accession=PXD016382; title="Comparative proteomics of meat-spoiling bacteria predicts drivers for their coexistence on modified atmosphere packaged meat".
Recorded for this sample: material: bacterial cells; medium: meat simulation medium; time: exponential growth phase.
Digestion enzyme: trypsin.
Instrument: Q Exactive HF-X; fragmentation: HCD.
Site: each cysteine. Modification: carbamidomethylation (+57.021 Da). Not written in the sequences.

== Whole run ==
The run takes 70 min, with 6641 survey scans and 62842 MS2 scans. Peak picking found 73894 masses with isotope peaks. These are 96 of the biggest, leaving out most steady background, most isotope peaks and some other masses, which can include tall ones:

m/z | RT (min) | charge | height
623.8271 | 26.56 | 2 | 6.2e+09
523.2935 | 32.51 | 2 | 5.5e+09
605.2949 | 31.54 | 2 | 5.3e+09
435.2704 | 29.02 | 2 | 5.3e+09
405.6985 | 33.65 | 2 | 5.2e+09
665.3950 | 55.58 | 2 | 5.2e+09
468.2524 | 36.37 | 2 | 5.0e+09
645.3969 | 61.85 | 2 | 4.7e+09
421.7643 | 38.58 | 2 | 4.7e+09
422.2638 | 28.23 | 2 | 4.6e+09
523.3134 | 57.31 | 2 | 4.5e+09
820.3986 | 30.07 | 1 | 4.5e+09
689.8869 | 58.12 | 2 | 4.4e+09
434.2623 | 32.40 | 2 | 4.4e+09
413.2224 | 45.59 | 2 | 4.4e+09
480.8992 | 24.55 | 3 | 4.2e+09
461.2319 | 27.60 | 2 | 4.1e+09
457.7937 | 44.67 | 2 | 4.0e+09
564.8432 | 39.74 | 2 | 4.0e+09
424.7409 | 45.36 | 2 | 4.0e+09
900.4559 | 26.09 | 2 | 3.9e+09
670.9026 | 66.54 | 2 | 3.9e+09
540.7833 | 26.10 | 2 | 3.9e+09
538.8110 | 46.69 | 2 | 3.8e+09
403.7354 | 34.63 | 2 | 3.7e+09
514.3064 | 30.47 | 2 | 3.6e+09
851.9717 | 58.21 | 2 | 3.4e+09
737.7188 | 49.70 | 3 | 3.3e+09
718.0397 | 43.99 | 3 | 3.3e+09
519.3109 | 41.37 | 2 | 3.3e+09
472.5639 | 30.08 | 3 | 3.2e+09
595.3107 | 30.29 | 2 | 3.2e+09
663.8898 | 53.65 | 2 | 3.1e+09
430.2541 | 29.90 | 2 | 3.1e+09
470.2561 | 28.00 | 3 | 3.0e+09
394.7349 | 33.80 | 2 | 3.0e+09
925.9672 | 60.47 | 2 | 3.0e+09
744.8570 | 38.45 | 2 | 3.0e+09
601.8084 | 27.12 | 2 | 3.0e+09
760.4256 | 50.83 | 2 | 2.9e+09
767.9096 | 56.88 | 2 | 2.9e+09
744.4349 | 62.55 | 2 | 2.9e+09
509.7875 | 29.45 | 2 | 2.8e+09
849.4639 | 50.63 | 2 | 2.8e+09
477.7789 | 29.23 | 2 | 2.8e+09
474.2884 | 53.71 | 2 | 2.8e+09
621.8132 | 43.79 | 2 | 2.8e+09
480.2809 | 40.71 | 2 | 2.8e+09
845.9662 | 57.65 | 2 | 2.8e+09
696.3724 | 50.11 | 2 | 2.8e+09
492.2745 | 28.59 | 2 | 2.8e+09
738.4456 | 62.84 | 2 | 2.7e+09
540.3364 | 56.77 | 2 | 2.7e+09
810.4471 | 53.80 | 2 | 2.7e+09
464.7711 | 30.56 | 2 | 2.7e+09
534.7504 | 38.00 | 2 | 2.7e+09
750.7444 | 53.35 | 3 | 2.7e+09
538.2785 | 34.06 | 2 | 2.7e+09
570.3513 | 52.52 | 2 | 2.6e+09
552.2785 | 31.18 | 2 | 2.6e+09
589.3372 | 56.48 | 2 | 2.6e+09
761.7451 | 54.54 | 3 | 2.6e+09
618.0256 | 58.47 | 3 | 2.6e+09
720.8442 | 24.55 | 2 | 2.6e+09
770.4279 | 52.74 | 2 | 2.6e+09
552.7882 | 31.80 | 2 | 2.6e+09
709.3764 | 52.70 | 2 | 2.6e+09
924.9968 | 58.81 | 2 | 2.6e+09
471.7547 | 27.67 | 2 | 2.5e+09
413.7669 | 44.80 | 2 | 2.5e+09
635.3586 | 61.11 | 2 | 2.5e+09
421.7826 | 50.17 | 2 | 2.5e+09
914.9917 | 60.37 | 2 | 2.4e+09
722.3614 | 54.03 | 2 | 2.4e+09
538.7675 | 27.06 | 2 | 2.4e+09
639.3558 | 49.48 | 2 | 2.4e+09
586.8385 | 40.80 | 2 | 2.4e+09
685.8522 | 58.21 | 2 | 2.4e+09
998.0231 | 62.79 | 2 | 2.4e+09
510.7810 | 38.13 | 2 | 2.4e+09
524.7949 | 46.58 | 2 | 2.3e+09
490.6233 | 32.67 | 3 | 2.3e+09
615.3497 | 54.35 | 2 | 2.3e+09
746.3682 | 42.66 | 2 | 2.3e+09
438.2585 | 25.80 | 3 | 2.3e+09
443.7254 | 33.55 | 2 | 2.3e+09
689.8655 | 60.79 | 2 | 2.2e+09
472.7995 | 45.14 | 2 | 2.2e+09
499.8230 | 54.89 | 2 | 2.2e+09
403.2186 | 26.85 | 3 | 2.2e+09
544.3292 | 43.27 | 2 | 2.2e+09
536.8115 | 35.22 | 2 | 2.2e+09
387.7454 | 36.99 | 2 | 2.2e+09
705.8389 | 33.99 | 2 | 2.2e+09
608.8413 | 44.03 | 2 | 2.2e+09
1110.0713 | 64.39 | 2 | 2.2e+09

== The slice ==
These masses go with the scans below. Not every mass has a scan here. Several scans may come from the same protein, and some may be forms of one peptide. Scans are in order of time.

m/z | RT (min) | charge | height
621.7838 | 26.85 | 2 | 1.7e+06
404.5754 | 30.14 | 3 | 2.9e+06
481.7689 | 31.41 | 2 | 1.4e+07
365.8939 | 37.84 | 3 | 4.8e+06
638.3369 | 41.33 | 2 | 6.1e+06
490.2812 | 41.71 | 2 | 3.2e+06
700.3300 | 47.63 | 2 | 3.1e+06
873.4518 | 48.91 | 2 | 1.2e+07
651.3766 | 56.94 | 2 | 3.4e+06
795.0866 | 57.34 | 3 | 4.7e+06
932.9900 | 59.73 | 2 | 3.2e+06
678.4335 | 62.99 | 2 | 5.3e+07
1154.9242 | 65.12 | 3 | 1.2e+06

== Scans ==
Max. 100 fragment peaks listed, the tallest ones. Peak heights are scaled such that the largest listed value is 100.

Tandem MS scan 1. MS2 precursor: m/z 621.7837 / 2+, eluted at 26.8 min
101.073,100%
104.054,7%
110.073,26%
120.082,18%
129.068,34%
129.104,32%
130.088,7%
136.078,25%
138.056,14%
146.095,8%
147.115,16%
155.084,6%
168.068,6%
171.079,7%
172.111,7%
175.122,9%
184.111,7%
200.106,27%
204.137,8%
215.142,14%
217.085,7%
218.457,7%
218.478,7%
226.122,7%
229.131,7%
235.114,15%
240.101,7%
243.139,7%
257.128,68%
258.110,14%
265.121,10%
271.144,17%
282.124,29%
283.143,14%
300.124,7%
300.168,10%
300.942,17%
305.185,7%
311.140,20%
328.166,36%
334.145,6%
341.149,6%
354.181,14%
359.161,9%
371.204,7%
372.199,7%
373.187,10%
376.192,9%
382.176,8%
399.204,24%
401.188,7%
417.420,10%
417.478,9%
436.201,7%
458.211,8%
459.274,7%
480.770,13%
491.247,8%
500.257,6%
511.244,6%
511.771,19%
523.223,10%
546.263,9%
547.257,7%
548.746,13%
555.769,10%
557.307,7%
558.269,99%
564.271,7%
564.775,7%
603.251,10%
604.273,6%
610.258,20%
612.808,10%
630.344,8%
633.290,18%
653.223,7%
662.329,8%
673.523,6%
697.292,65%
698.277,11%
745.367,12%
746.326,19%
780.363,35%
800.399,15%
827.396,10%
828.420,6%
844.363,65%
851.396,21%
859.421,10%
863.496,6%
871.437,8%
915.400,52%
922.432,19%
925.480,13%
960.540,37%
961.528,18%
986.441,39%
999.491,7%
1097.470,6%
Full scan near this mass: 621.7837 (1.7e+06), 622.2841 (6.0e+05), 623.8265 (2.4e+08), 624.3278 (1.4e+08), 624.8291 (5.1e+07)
Candidate sequences: {"GAQAAFSSM[Oxidation]NDK": "high"}
Ions assigned: 147.115 = y1 +K, 376.192 = y3 +ND, 523.223 = y4 +M[Oxidation], 610.258 = y5 +S, 697.292 = y6 +S, 844.363 = y7 +F, 915.400 = y8 +A, 986.441 = y9 +A, 129.068 = b2 +GA, 257.128 = b3 +Q, 328.166 = b4 +A, 399.204 = b5 +A, 129.104 = y1-H2O, 130.088 = y1-NH3, 359.161 = y3-NH3, 546.263 = y5-CH4SO, 633.290 = y6-CH4SO, 780.363 = y7-CH4SO, 851.396 = y8-CH4SO, 922.432 = y9-CH4SO, 1097.470 = y10-NH3, 548.746 = y10-H2O++, 240.101 = b3-NH3, 311.140 = b4-NH3, 382.176 = b5-NH3, 101.073 = a2, 229.131 = a3, 300.168 = a4, 172.111 = internal-AQ-CO, 200.106 = internal-AQ, 271.144 = internal-AQA, 104.054 = Imm-M, 120.082 = Imm-F

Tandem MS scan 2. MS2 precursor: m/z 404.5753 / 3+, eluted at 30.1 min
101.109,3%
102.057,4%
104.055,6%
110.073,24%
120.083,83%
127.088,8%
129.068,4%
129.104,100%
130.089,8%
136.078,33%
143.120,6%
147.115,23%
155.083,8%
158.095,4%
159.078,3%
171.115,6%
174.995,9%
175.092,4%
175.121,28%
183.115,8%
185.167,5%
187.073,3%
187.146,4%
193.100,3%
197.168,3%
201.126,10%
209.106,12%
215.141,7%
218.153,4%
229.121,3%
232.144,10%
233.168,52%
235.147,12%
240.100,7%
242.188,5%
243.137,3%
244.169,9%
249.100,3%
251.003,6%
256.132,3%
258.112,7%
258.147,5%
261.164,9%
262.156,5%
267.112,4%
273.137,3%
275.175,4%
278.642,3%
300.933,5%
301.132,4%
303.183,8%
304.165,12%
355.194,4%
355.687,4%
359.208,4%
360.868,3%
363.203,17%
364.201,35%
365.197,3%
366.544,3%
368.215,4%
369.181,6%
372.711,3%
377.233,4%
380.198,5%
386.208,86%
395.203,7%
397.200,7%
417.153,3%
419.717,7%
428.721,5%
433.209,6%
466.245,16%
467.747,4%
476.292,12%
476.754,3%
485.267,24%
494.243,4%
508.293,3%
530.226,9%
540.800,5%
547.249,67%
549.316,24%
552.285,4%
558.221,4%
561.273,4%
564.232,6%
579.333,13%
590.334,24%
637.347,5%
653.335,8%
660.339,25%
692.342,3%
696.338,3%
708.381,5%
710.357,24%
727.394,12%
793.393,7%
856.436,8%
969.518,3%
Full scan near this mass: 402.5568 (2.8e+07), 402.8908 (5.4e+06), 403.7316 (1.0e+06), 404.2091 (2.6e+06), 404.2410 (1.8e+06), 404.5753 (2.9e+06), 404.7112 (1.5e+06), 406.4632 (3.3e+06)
Candidate sequences: {"LKLEHNLTSR isolated at M+1": "high"}
Ions assigned: 175.121 = y1 +R, 262.156 = y2 +S, 363.203 = y3 +T, 476.292 = y4 +L, 590.334 = y5 +N, 727.394 = y6 +H, 364.201 = y6++, 856.436 = y7 +E, 428.721 = y7++, 969.518 = y8 +L, 485.267 = y8++, 549.316 = y9++ +K, 366.544 = y9+++, 242.188 = b2 +LK, 368.215 = b6++, 158.095 = y1-NH3, 355.194 = y6-H2O++, 355.687 = y6-NH3++, 419.717 = y7-H2O++, 476.754 = y8-NH3++, 540.800 = y9-NH3++, 359.208 = b6-H2O++, 365.197 = internal-HNL, 380.198 = internal-LEH, 466.245 = internal-HNLT, 494.243 = internal-LEHN, 508.293 = internal-KLEH, 101.109 = Imm-K, 102.057 = Imm-E, 110.073 = Imm-H

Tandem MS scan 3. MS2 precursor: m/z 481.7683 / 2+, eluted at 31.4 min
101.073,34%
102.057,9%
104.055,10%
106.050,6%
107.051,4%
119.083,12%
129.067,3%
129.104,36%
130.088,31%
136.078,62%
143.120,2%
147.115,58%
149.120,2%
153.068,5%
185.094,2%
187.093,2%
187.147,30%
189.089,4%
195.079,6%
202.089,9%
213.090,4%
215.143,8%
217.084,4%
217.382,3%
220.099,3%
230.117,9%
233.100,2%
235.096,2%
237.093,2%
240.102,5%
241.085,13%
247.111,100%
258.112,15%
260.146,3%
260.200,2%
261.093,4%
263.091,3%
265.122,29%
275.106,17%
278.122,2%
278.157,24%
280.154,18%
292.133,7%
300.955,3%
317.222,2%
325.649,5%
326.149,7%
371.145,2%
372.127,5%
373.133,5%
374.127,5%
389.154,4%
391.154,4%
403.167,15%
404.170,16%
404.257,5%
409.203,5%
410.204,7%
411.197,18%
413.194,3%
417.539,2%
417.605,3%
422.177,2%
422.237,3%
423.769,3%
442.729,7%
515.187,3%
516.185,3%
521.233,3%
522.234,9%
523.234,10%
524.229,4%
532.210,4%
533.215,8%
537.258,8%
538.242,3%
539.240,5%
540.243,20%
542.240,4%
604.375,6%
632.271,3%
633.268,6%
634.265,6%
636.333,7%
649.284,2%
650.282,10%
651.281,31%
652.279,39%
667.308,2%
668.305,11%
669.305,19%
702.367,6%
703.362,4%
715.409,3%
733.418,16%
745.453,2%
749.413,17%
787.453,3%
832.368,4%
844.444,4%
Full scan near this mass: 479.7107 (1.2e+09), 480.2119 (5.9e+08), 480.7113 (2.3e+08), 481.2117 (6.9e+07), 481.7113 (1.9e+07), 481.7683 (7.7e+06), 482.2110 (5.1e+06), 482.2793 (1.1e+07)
Candidate sequences: {"TQESISGIK": "fairly high"}
Ions assigned: 147.115 = y1 +K, 260.200 = y2 +I, 317.222 = y3 +G, 404.257 = y4 +S, 604.375 = y6 +SI, 733.418 = y7 +E, 230.117 = b2 +TQ, 129.104 = y1-H2O, 130.088 = y1-NH3, 715.409 = y7-H2O, 844.444 = y8-NH3, 422.237 = y8-H2O++, 213.090 = b2-NH3, 101.073 = Imm-Q, 102.057 = Imm-E

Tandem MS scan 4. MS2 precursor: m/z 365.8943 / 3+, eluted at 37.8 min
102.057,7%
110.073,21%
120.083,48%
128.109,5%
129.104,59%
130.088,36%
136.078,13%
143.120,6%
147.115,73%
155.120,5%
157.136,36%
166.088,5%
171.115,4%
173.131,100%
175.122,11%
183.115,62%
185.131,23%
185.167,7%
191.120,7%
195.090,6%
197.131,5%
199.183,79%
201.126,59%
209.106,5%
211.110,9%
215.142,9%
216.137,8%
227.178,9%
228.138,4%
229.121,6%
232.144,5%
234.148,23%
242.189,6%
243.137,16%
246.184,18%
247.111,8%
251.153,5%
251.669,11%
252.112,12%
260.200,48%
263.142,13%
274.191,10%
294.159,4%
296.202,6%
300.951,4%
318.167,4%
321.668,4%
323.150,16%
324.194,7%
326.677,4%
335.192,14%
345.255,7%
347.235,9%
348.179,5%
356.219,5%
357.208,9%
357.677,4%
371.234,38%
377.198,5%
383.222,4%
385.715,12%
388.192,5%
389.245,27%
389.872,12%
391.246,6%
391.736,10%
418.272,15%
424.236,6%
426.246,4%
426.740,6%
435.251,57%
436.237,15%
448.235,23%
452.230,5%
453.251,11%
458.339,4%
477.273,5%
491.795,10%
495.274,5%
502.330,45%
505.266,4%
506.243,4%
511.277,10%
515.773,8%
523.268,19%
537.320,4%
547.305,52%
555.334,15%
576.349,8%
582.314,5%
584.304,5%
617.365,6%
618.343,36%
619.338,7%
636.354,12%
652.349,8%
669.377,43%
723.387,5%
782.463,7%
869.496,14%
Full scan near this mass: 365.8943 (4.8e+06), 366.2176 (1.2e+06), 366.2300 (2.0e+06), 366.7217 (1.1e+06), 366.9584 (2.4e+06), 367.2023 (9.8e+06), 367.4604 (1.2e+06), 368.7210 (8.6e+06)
Candidate sequences: {"IISINHALSK": "high"}
Ions assigned: 147.115 = y1 +K, 234.148 = y2 +S, 347.235 = y3 +L, 418.272 = y4 +A, 555.334 = y5 +H, 669.377 = y6 +N, 335.192 = y6++, 782.463 = y7 +I, 391.736 = y7++, 869.496 = y8 +S, 435.251 = y8++, 491.795 = y9++ +I, 227.178 = b2 +II, 129.104 = y1-H2O, 130.088 = y1-NH3, 216.137 = y2-H2O, 201.126 = y4-NH3++, 537.320 = y5-H2O, 652.349 = y6-NH3, 326.677 = y6-NH3++, 383.222 = y7-NH3++, 426.246 = y8-H2O++, 426.740 = y8-NH3++, 296.202 = b3-H2O, 199.183 = a2, 323.150 = internal-NHA, 436.237 = internal-INHA, 452.230 = internal-SINH, 110.073 = Imm-H

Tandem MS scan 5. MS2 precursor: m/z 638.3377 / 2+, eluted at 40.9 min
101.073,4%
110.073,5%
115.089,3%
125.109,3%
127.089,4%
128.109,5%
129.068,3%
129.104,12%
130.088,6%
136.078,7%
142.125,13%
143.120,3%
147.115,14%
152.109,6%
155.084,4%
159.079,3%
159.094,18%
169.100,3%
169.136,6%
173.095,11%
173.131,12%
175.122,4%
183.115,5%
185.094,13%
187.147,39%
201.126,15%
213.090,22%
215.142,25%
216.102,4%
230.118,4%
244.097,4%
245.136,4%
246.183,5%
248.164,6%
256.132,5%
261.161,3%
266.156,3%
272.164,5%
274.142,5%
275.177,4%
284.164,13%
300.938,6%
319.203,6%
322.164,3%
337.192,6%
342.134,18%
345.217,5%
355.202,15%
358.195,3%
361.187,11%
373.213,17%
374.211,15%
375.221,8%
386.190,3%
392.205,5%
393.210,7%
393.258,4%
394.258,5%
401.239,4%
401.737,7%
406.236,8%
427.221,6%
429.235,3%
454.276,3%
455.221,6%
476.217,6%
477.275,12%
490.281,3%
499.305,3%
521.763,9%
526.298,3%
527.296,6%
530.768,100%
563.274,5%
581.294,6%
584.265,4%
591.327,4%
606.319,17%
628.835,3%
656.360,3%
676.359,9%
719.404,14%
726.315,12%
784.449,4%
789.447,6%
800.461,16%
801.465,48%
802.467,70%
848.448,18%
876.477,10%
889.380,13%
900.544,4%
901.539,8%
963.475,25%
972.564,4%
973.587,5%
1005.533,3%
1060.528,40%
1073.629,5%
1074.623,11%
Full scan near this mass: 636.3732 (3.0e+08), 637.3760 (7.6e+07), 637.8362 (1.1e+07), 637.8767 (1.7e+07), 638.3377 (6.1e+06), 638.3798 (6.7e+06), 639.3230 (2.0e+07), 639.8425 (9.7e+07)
Candidate sequences: {"LTPDELEASATK isolated at M+1": "high"}
Ions assigned: 147.115 = y1 +K, 248.164 = y2 +T, 319.203 = y3 +A, 406.236 = y4 +S, 477.275 = y5 +A, 606.319 = y6 +E, 719.404 = y7 +L, 848.448 = y8 +E, 963.475 = y9 +D, 1060.528 = y10 +P, 530.768 = y10++, 581.294 = y11++ +T, 215.142 = b2 +LT, 427.221 = b4 +PD, 129.104 = y1-H2O, 130.088 = y1-NH3, 521.763 = y10-H2O++, 187.147 = a2, 628.835 = parent-H2O++, 230.118 = internal-ASA, 342.134 = internal-PDE, 455.221 = internal-PDEL, 584.265 = internal-PDELE

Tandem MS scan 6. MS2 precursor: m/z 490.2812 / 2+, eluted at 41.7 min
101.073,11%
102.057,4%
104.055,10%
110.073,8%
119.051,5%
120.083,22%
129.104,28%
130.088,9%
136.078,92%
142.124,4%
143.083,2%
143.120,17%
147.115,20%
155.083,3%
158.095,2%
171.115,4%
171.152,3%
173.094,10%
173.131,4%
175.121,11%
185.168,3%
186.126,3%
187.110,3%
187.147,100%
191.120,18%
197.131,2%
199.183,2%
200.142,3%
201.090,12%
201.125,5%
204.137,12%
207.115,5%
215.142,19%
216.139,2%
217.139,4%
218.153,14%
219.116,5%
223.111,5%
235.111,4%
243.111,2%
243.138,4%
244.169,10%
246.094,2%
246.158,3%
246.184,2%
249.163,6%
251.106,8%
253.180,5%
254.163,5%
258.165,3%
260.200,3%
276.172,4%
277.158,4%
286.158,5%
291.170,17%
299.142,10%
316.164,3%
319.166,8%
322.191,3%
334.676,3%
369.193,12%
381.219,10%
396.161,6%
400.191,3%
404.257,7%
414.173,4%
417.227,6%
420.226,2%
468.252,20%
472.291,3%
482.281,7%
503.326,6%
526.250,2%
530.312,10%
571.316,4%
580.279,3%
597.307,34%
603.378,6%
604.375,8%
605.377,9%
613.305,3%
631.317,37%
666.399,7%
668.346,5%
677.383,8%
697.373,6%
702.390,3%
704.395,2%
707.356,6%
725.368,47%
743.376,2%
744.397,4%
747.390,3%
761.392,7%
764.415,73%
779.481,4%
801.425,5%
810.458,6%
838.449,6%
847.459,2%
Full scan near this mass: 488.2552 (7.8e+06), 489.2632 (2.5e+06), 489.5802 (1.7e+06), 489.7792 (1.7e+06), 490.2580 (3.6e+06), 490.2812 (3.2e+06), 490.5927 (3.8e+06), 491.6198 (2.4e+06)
Candidate sequences: {"TISFINQR isolated at M+1": "high"}
Ions assigned: 175.121 = y1 +R, 417.227 = y3 +NQ, 530.312 = y4 +I, 677.383 = y5 +F, 764.415 = y6 +S, 215.142 = b2 +TI, 158.095 = y1-NH3, 286.158 = y2-NH3, 747.390 = y6-NH3, 197.131 = b2-H2O, 187.147 = a2, 101.073 = Imm-Q, 120.083 = Imm-F

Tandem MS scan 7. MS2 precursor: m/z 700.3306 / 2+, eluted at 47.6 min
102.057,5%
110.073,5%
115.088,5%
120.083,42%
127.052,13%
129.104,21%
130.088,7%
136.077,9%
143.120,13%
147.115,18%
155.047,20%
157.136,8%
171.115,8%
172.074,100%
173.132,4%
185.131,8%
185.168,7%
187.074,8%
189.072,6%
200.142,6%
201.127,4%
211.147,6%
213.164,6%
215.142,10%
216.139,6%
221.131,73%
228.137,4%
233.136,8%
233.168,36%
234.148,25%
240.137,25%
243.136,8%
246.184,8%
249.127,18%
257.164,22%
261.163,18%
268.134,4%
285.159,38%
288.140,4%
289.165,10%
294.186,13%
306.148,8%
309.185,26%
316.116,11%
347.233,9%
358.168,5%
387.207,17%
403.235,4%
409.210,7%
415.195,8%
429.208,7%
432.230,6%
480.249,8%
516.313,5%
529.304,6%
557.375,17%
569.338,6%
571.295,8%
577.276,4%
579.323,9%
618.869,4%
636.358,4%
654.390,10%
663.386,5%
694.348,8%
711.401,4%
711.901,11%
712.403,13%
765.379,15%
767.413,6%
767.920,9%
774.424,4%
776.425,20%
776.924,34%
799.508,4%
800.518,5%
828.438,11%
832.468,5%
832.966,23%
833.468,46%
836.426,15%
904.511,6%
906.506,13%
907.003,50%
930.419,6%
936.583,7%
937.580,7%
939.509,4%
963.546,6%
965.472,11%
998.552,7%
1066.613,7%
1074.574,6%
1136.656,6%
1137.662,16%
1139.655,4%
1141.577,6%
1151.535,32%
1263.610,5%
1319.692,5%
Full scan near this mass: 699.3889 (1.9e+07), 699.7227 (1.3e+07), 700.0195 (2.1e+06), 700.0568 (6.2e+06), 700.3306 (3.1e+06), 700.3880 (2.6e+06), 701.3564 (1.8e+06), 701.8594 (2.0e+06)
Candidate sequences: {"TFGEEAADVADFK": "high"}
Ions assigned: 147.115 = y1 +K, 294.186 = y2 +F, 409.210 = y3 +D, 480.249 = y4 +A, 579.323 = y5 +V, 694.348 = y6 +D, 765.379 = y7 +A, 836.426 = y8 +A, 965.472 = y9 +E, 1151.535 = y11 +GE, 249.127 = b2 +TF, 306.148 = b3 +G, 129.104 = y1-H2O, 130.088 = y1-NH3, 288.140 = b3-H2O, 221.131 = a2, 316.116 = internal-GEE, 102.057 = Imm-E, 120.083 = Imm-F
Likely interfering peptide: GNIFIEDAVAEHNKPLISK, charge 3, m/z 699.05; its peaks: 172.074 = b2, 234.148 = y2, 285.159 = b3, 347.233 = y3, 432.230 = b4, 557.375 = y5, 799.508 = y7, 1136.656 = y10

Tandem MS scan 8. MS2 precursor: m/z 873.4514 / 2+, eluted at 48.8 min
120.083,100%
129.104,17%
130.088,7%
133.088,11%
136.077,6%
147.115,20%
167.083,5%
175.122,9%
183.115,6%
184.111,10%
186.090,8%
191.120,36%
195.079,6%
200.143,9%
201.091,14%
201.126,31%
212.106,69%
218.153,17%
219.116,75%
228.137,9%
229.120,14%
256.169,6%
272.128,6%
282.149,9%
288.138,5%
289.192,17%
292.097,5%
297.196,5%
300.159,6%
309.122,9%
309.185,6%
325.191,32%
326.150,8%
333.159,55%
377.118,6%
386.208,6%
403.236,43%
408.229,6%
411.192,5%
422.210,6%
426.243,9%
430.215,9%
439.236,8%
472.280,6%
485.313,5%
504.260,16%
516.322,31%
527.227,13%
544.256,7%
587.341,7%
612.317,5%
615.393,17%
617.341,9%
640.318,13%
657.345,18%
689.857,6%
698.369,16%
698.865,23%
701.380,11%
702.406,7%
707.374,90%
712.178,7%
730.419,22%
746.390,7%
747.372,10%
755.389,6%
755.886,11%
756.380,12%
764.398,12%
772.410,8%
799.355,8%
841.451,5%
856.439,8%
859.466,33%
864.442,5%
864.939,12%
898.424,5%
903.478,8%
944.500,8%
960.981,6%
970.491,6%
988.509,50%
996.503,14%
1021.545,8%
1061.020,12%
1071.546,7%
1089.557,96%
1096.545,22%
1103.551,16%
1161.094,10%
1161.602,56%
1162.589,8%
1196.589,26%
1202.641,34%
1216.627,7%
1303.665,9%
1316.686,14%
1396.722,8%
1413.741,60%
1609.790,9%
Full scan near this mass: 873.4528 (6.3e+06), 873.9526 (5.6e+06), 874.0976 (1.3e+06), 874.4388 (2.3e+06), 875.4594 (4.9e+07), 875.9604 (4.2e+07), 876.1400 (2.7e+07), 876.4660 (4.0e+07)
Candidate sequences: {"FANPNLTEEDVINAAK": "high"}
Ions assigned: 147.115 = y1 +K, 218.153 = y2 +A, 289.192 = y3 +A, 403.236 = y4 +N, 516.322 = y5 +I, 615.393 = y6 +V, 730.419 = y7 +D, 859.466 = y8 +E, 988.509 = y9 +E, 1089.557 = y10 +T, 1202.641 = y11 +L, 1316.686 = y12 +N, 1413.741 = y13 +P, 707.374 = y13++, 764.398 = y14++ +N, 219.116 = b2 +FA, 333.159 = b3 +N, 430.215 = b4 +P, 544.256 = b5 +N, 657.345 = b6 +L, 129.104 = y1-H2O, 130.088 = y1-NH3, 200.143 = y2-H2O, 201.126 = y2-NH3, 386.208 = y4-NH3, 841.451 = y8-H2O, 970.491 = y9-H2O, 1071.546 = y10-H2O, 1396.722 = y13-NH3, 698.369 = y13-H2O++, 698.865 = y13-NH3++, 755.389 = y14-H2O++, 755.886 = y14-NH3++, 527.227 = b5-NH3, 640.318 = b6-NH3, 191.120 = a2, 864.442 = parent-H2O++, 864.939 = parent-NH3++, 184.111 = internal-NP-CO, 186.090 = internal-AN, 212.106 = internal-NP, 228.137 = internal-NL, 325.191 = internal-PNL, 326.150 = internal-NPN, 426.243 = internal-PNLT, 439.236 = internal-NPNL, 120.083 = Imm-F, 756.380 = y14-NH3++ isotope

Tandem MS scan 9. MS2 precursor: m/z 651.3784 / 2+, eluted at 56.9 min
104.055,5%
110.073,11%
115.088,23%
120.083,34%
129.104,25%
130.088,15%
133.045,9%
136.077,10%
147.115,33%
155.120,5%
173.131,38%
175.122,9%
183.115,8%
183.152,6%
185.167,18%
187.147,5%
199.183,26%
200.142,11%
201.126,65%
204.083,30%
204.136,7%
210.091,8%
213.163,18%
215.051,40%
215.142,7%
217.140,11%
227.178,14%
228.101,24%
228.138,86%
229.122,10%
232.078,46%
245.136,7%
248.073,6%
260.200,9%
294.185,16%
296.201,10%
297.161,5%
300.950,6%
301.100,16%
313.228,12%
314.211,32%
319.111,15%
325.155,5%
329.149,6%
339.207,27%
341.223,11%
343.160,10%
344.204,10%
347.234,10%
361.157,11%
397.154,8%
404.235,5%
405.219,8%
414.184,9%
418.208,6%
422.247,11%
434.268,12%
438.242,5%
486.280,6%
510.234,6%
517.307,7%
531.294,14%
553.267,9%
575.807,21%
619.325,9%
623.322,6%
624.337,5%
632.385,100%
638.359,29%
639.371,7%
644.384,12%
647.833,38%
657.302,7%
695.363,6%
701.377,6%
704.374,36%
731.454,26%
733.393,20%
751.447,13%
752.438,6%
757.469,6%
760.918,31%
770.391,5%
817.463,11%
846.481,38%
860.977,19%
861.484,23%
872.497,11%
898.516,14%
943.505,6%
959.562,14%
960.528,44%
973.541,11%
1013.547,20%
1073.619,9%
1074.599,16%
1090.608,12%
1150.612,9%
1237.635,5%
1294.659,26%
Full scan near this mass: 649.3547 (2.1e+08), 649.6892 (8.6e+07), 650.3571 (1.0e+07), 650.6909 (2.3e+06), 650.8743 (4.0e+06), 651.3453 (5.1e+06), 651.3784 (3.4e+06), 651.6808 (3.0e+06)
Candidate sequences: {"GGLLNDVPLQFK isolated at M+1": "high"}
Ions assigned: 147.115 = y1 +K, 294.185 = y2 +F, 422.247 = y3 +Q, 632.385 = y5 +PL, 731.454 = y6 +V, 846.481 = y7 +D, 960.528 = y8 +N, 1073.619 = y9 +L, 228.138 = b3 +GGL, 341.223 = b4 +L, 129.104 = y1-H2O, 130.088 = y1-NH3, 404.235 = y3-H2O, 405.219 = y3-NH3, 943.505 = y8-NH3, 438.242 = b5-NH3, 553.267 = b6-NH3, 200.142 = a3, 313.228 = a4, 329.149 = internal-NDV, 339.207 = internal-PLQ, 486.280 = internal-PLQF, 120.083 = Imm-F

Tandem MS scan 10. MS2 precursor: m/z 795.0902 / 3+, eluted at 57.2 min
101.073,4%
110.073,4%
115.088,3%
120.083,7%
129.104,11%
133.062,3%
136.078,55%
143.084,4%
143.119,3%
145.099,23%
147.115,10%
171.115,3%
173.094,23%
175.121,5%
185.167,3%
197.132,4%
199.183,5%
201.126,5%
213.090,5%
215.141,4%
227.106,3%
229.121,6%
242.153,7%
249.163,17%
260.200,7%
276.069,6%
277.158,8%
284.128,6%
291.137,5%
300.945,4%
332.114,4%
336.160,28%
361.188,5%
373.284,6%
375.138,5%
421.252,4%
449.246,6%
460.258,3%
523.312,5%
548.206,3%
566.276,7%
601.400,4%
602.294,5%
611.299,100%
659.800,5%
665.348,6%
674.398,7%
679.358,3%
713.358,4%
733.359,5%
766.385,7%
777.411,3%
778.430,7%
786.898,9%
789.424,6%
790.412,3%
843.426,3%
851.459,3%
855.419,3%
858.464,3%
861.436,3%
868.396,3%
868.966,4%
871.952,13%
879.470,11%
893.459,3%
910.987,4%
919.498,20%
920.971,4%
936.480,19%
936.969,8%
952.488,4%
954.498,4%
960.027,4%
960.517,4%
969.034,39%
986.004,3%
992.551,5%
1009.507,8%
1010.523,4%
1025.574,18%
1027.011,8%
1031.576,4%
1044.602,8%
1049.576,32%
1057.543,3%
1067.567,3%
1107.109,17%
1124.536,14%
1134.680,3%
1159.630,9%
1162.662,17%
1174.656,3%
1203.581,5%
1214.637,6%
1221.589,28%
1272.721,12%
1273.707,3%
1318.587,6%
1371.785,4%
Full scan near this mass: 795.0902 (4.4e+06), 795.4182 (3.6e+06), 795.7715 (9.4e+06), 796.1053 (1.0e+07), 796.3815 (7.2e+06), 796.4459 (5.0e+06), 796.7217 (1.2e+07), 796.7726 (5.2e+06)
Candidate sequences: {"LTAIHDDILGLPN[Deamidated]GYDTLVGER": "high"}
Ions assigned: 175.121 = y1 +R, 361.188 = y3 +GE, 460.258 = y4 +V, 674.398 = y6 +TL, 789.424 = y7 +D, 952.488 = y8 +Y, 1009.507 = y9 +G, 1124.536 = y10 +N[Deamidated], 1221.589 = y11 +P, 611.299 = y11++, 215.141 = b2 +LT, 766.385 = b7, 879.470 = b8 +I, 992.551 = b9 +L, 1049.576 = b10 +G, 1162.662 = b11 +L, 1203.581 = y11-H2O, 602.294 = y11-H2O++, 197.132 = b2-H2O, 679.358 = b13-NH3++, 548.206 = internal-PN[Deamidated]GYD, 110.073 = Imm-H, 136.078 = Imm-Y

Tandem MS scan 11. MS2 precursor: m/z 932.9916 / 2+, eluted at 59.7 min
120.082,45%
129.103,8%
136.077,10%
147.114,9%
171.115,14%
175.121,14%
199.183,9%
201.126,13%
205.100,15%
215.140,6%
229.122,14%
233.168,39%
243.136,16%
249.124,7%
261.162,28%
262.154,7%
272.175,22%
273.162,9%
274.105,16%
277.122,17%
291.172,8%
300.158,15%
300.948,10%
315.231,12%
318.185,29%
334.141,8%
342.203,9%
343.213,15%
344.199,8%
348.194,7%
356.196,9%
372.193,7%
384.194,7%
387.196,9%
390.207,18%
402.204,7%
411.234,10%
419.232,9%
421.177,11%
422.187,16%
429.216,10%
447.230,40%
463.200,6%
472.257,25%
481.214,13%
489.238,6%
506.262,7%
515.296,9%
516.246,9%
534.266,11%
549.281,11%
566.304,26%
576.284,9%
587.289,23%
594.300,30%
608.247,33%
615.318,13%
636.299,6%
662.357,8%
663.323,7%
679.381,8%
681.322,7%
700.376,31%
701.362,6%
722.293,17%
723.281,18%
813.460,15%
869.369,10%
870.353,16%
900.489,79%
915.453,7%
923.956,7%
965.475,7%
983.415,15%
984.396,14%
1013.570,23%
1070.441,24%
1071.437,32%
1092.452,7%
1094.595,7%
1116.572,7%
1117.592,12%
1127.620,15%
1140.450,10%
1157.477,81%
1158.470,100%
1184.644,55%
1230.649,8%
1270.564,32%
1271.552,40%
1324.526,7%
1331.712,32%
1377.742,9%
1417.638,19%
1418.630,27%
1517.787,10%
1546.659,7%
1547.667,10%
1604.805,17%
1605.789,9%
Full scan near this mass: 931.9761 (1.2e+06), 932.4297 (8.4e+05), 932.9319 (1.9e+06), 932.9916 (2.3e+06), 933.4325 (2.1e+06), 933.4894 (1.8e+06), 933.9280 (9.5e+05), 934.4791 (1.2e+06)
Candidate sequences: {"LFSGEFGNISILDEAPR": "high"}
Ions assigned: 175.121 = y1 +R, 272.175 = y2 +P, 343.213 = y3 +A, 472.257 = y4 +E, 587.289 = y5 +D, 700.376 = y6 +L, 813.460 = y7 +I, 900.489 = y8 +S, 1013.570 = y9 +I, 1127.620 = y10 +N, 1184.644 = y11 +G, 1331.712 = y12 +F, 1517.787 = y14 +GE, 1604.805 = y15 +S, 261.162 = b2 +LF, 348.194 = b3 +S, 534.266 = b5 +GE, 681.322 = b6 +F, 965.475 = b9 +GNI, 516.246 = b5-H2O, 663.323 = b6-H2O, 233.168 = a2, 274.105 = internal-SGE, 372.193 = internal-GNIS, 421.177 = internal-FSGE, 120.082 = Imm-F

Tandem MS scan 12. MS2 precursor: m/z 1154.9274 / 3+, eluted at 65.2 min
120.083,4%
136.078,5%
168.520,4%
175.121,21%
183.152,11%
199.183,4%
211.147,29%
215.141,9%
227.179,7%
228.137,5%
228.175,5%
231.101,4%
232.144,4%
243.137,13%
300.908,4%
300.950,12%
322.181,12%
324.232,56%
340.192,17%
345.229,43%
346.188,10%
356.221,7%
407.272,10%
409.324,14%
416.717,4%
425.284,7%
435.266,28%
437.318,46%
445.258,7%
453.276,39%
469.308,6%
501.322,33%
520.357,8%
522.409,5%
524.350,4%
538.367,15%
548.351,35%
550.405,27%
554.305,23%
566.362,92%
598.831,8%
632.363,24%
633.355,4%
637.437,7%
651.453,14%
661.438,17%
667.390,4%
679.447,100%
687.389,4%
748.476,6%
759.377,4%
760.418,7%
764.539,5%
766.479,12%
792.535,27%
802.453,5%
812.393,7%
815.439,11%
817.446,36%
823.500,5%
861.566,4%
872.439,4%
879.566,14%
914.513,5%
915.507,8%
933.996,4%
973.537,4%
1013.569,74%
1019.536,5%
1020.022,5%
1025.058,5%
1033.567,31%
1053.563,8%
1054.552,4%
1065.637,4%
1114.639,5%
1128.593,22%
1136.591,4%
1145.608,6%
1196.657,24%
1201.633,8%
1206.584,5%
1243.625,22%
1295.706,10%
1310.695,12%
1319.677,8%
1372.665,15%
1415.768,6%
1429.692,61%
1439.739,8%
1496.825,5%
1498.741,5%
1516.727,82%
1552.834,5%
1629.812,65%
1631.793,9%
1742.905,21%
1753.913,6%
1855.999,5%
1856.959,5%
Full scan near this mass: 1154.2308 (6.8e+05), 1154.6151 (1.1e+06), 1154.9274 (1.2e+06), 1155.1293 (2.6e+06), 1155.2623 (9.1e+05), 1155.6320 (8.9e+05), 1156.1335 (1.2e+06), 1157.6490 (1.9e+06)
Candidate sequences: {"GSASYNRVEELLSESSSIIENPNAVQELVNGR isolated at M+1": "fairly high"}
Ions assigned: 175.121 = y1 +R, 232.144 = y2 +G, 346.188 = y3 +N, 445.258 = y4 +V, 687.389 = y6 +EL, 815.439 = y7 +Q, 914.513 = y8 +V, 1196.657 = y11 +PNA, 598.831 = y11++, 1310.695 = y12 +N, 1439.739 = y13 +E, 1552.834 = y14 +I, 1128.593 = y21++, 1206.584 = b11, 1319.677 = b12 +L, 1019.536 = y19-H2O++, 1020.022 = y19-NH3++, 759.377 = b14-H2O++, 136.078 = Imm-Y

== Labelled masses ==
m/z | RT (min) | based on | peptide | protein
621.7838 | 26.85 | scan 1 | GAQAAFSSM[Oxidation]NDK | ABC transporter transmembrane domain-containing protein (A0AAW9K1C0)
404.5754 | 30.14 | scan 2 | LKLEHNLTSR isolated at M+1 | Helix-turn-helix domain-containing protein (A0AAW9K1J6)
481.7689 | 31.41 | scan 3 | TQESISGIK | ABC transporter transmembrane domain-containing protein (A0AAW9K1C0)
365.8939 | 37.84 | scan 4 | IISINHALSK | Helix-turn-helix domain-containing protein (A0AAW9K1J6)
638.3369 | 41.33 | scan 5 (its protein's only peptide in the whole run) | LTPDELEASATK isolated at M+1 | ESAT-6-like protein (A0AAW9K6D4) (rests on one peptide)
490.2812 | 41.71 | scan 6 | TISFINQR isolated at M+1 | Helix-turn-helix domain-containing protein (A0AAW9K1J6)
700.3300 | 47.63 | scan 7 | TFGEEAADVADFK | ABC transporter transmembrane domain-containing protein (A0AAW9K1C0)
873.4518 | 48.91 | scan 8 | FANPNLTEEDVINAAK | ABC transporter transmembrane domain-containing protein (A0AAW9K1C0)
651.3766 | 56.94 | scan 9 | GGLLNDVPLQFK isolated at M+1 | Helix-turn-helix domain-containing protein (A0AAW9K1J6)
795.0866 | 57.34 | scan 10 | LTAIHDDILGLPN[Deamidated]GYDTLVGER | ABC transporter transmembrane domain-containing protein (A0AAW9K1C0)
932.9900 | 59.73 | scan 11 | LFSGEFGNISILDEAPR | Helix-turn-helix domain-containing protein (A0AAW9K1J6)
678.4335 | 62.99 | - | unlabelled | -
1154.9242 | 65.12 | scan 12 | GSASYNRVEELLSESSSIIENPNAVQELVNGR isolated at M+1 | ABC transporter transmembrane domain-containing protein (A0AAW9K1C0)

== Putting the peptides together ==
- Scans 1, 3, 7, 8, 10 and 12: 6 peptides of ABC transporter transmembrane domain-containing protein (RAK27_05750, A0AAW9K1C0). These scans cover residues 188-208, 212-224, 304-335 and 433-470 of its 583 residues.
- Scans 2, 4, 6, 9 and 11: 5 peptides of Helix-turn-helix domain-containing protein (RAK27_03235, A0AAW9K1J6). These scans cover residues 119-126, 243-252, 331-342, 461-470 and 492-508 of its 512 residues.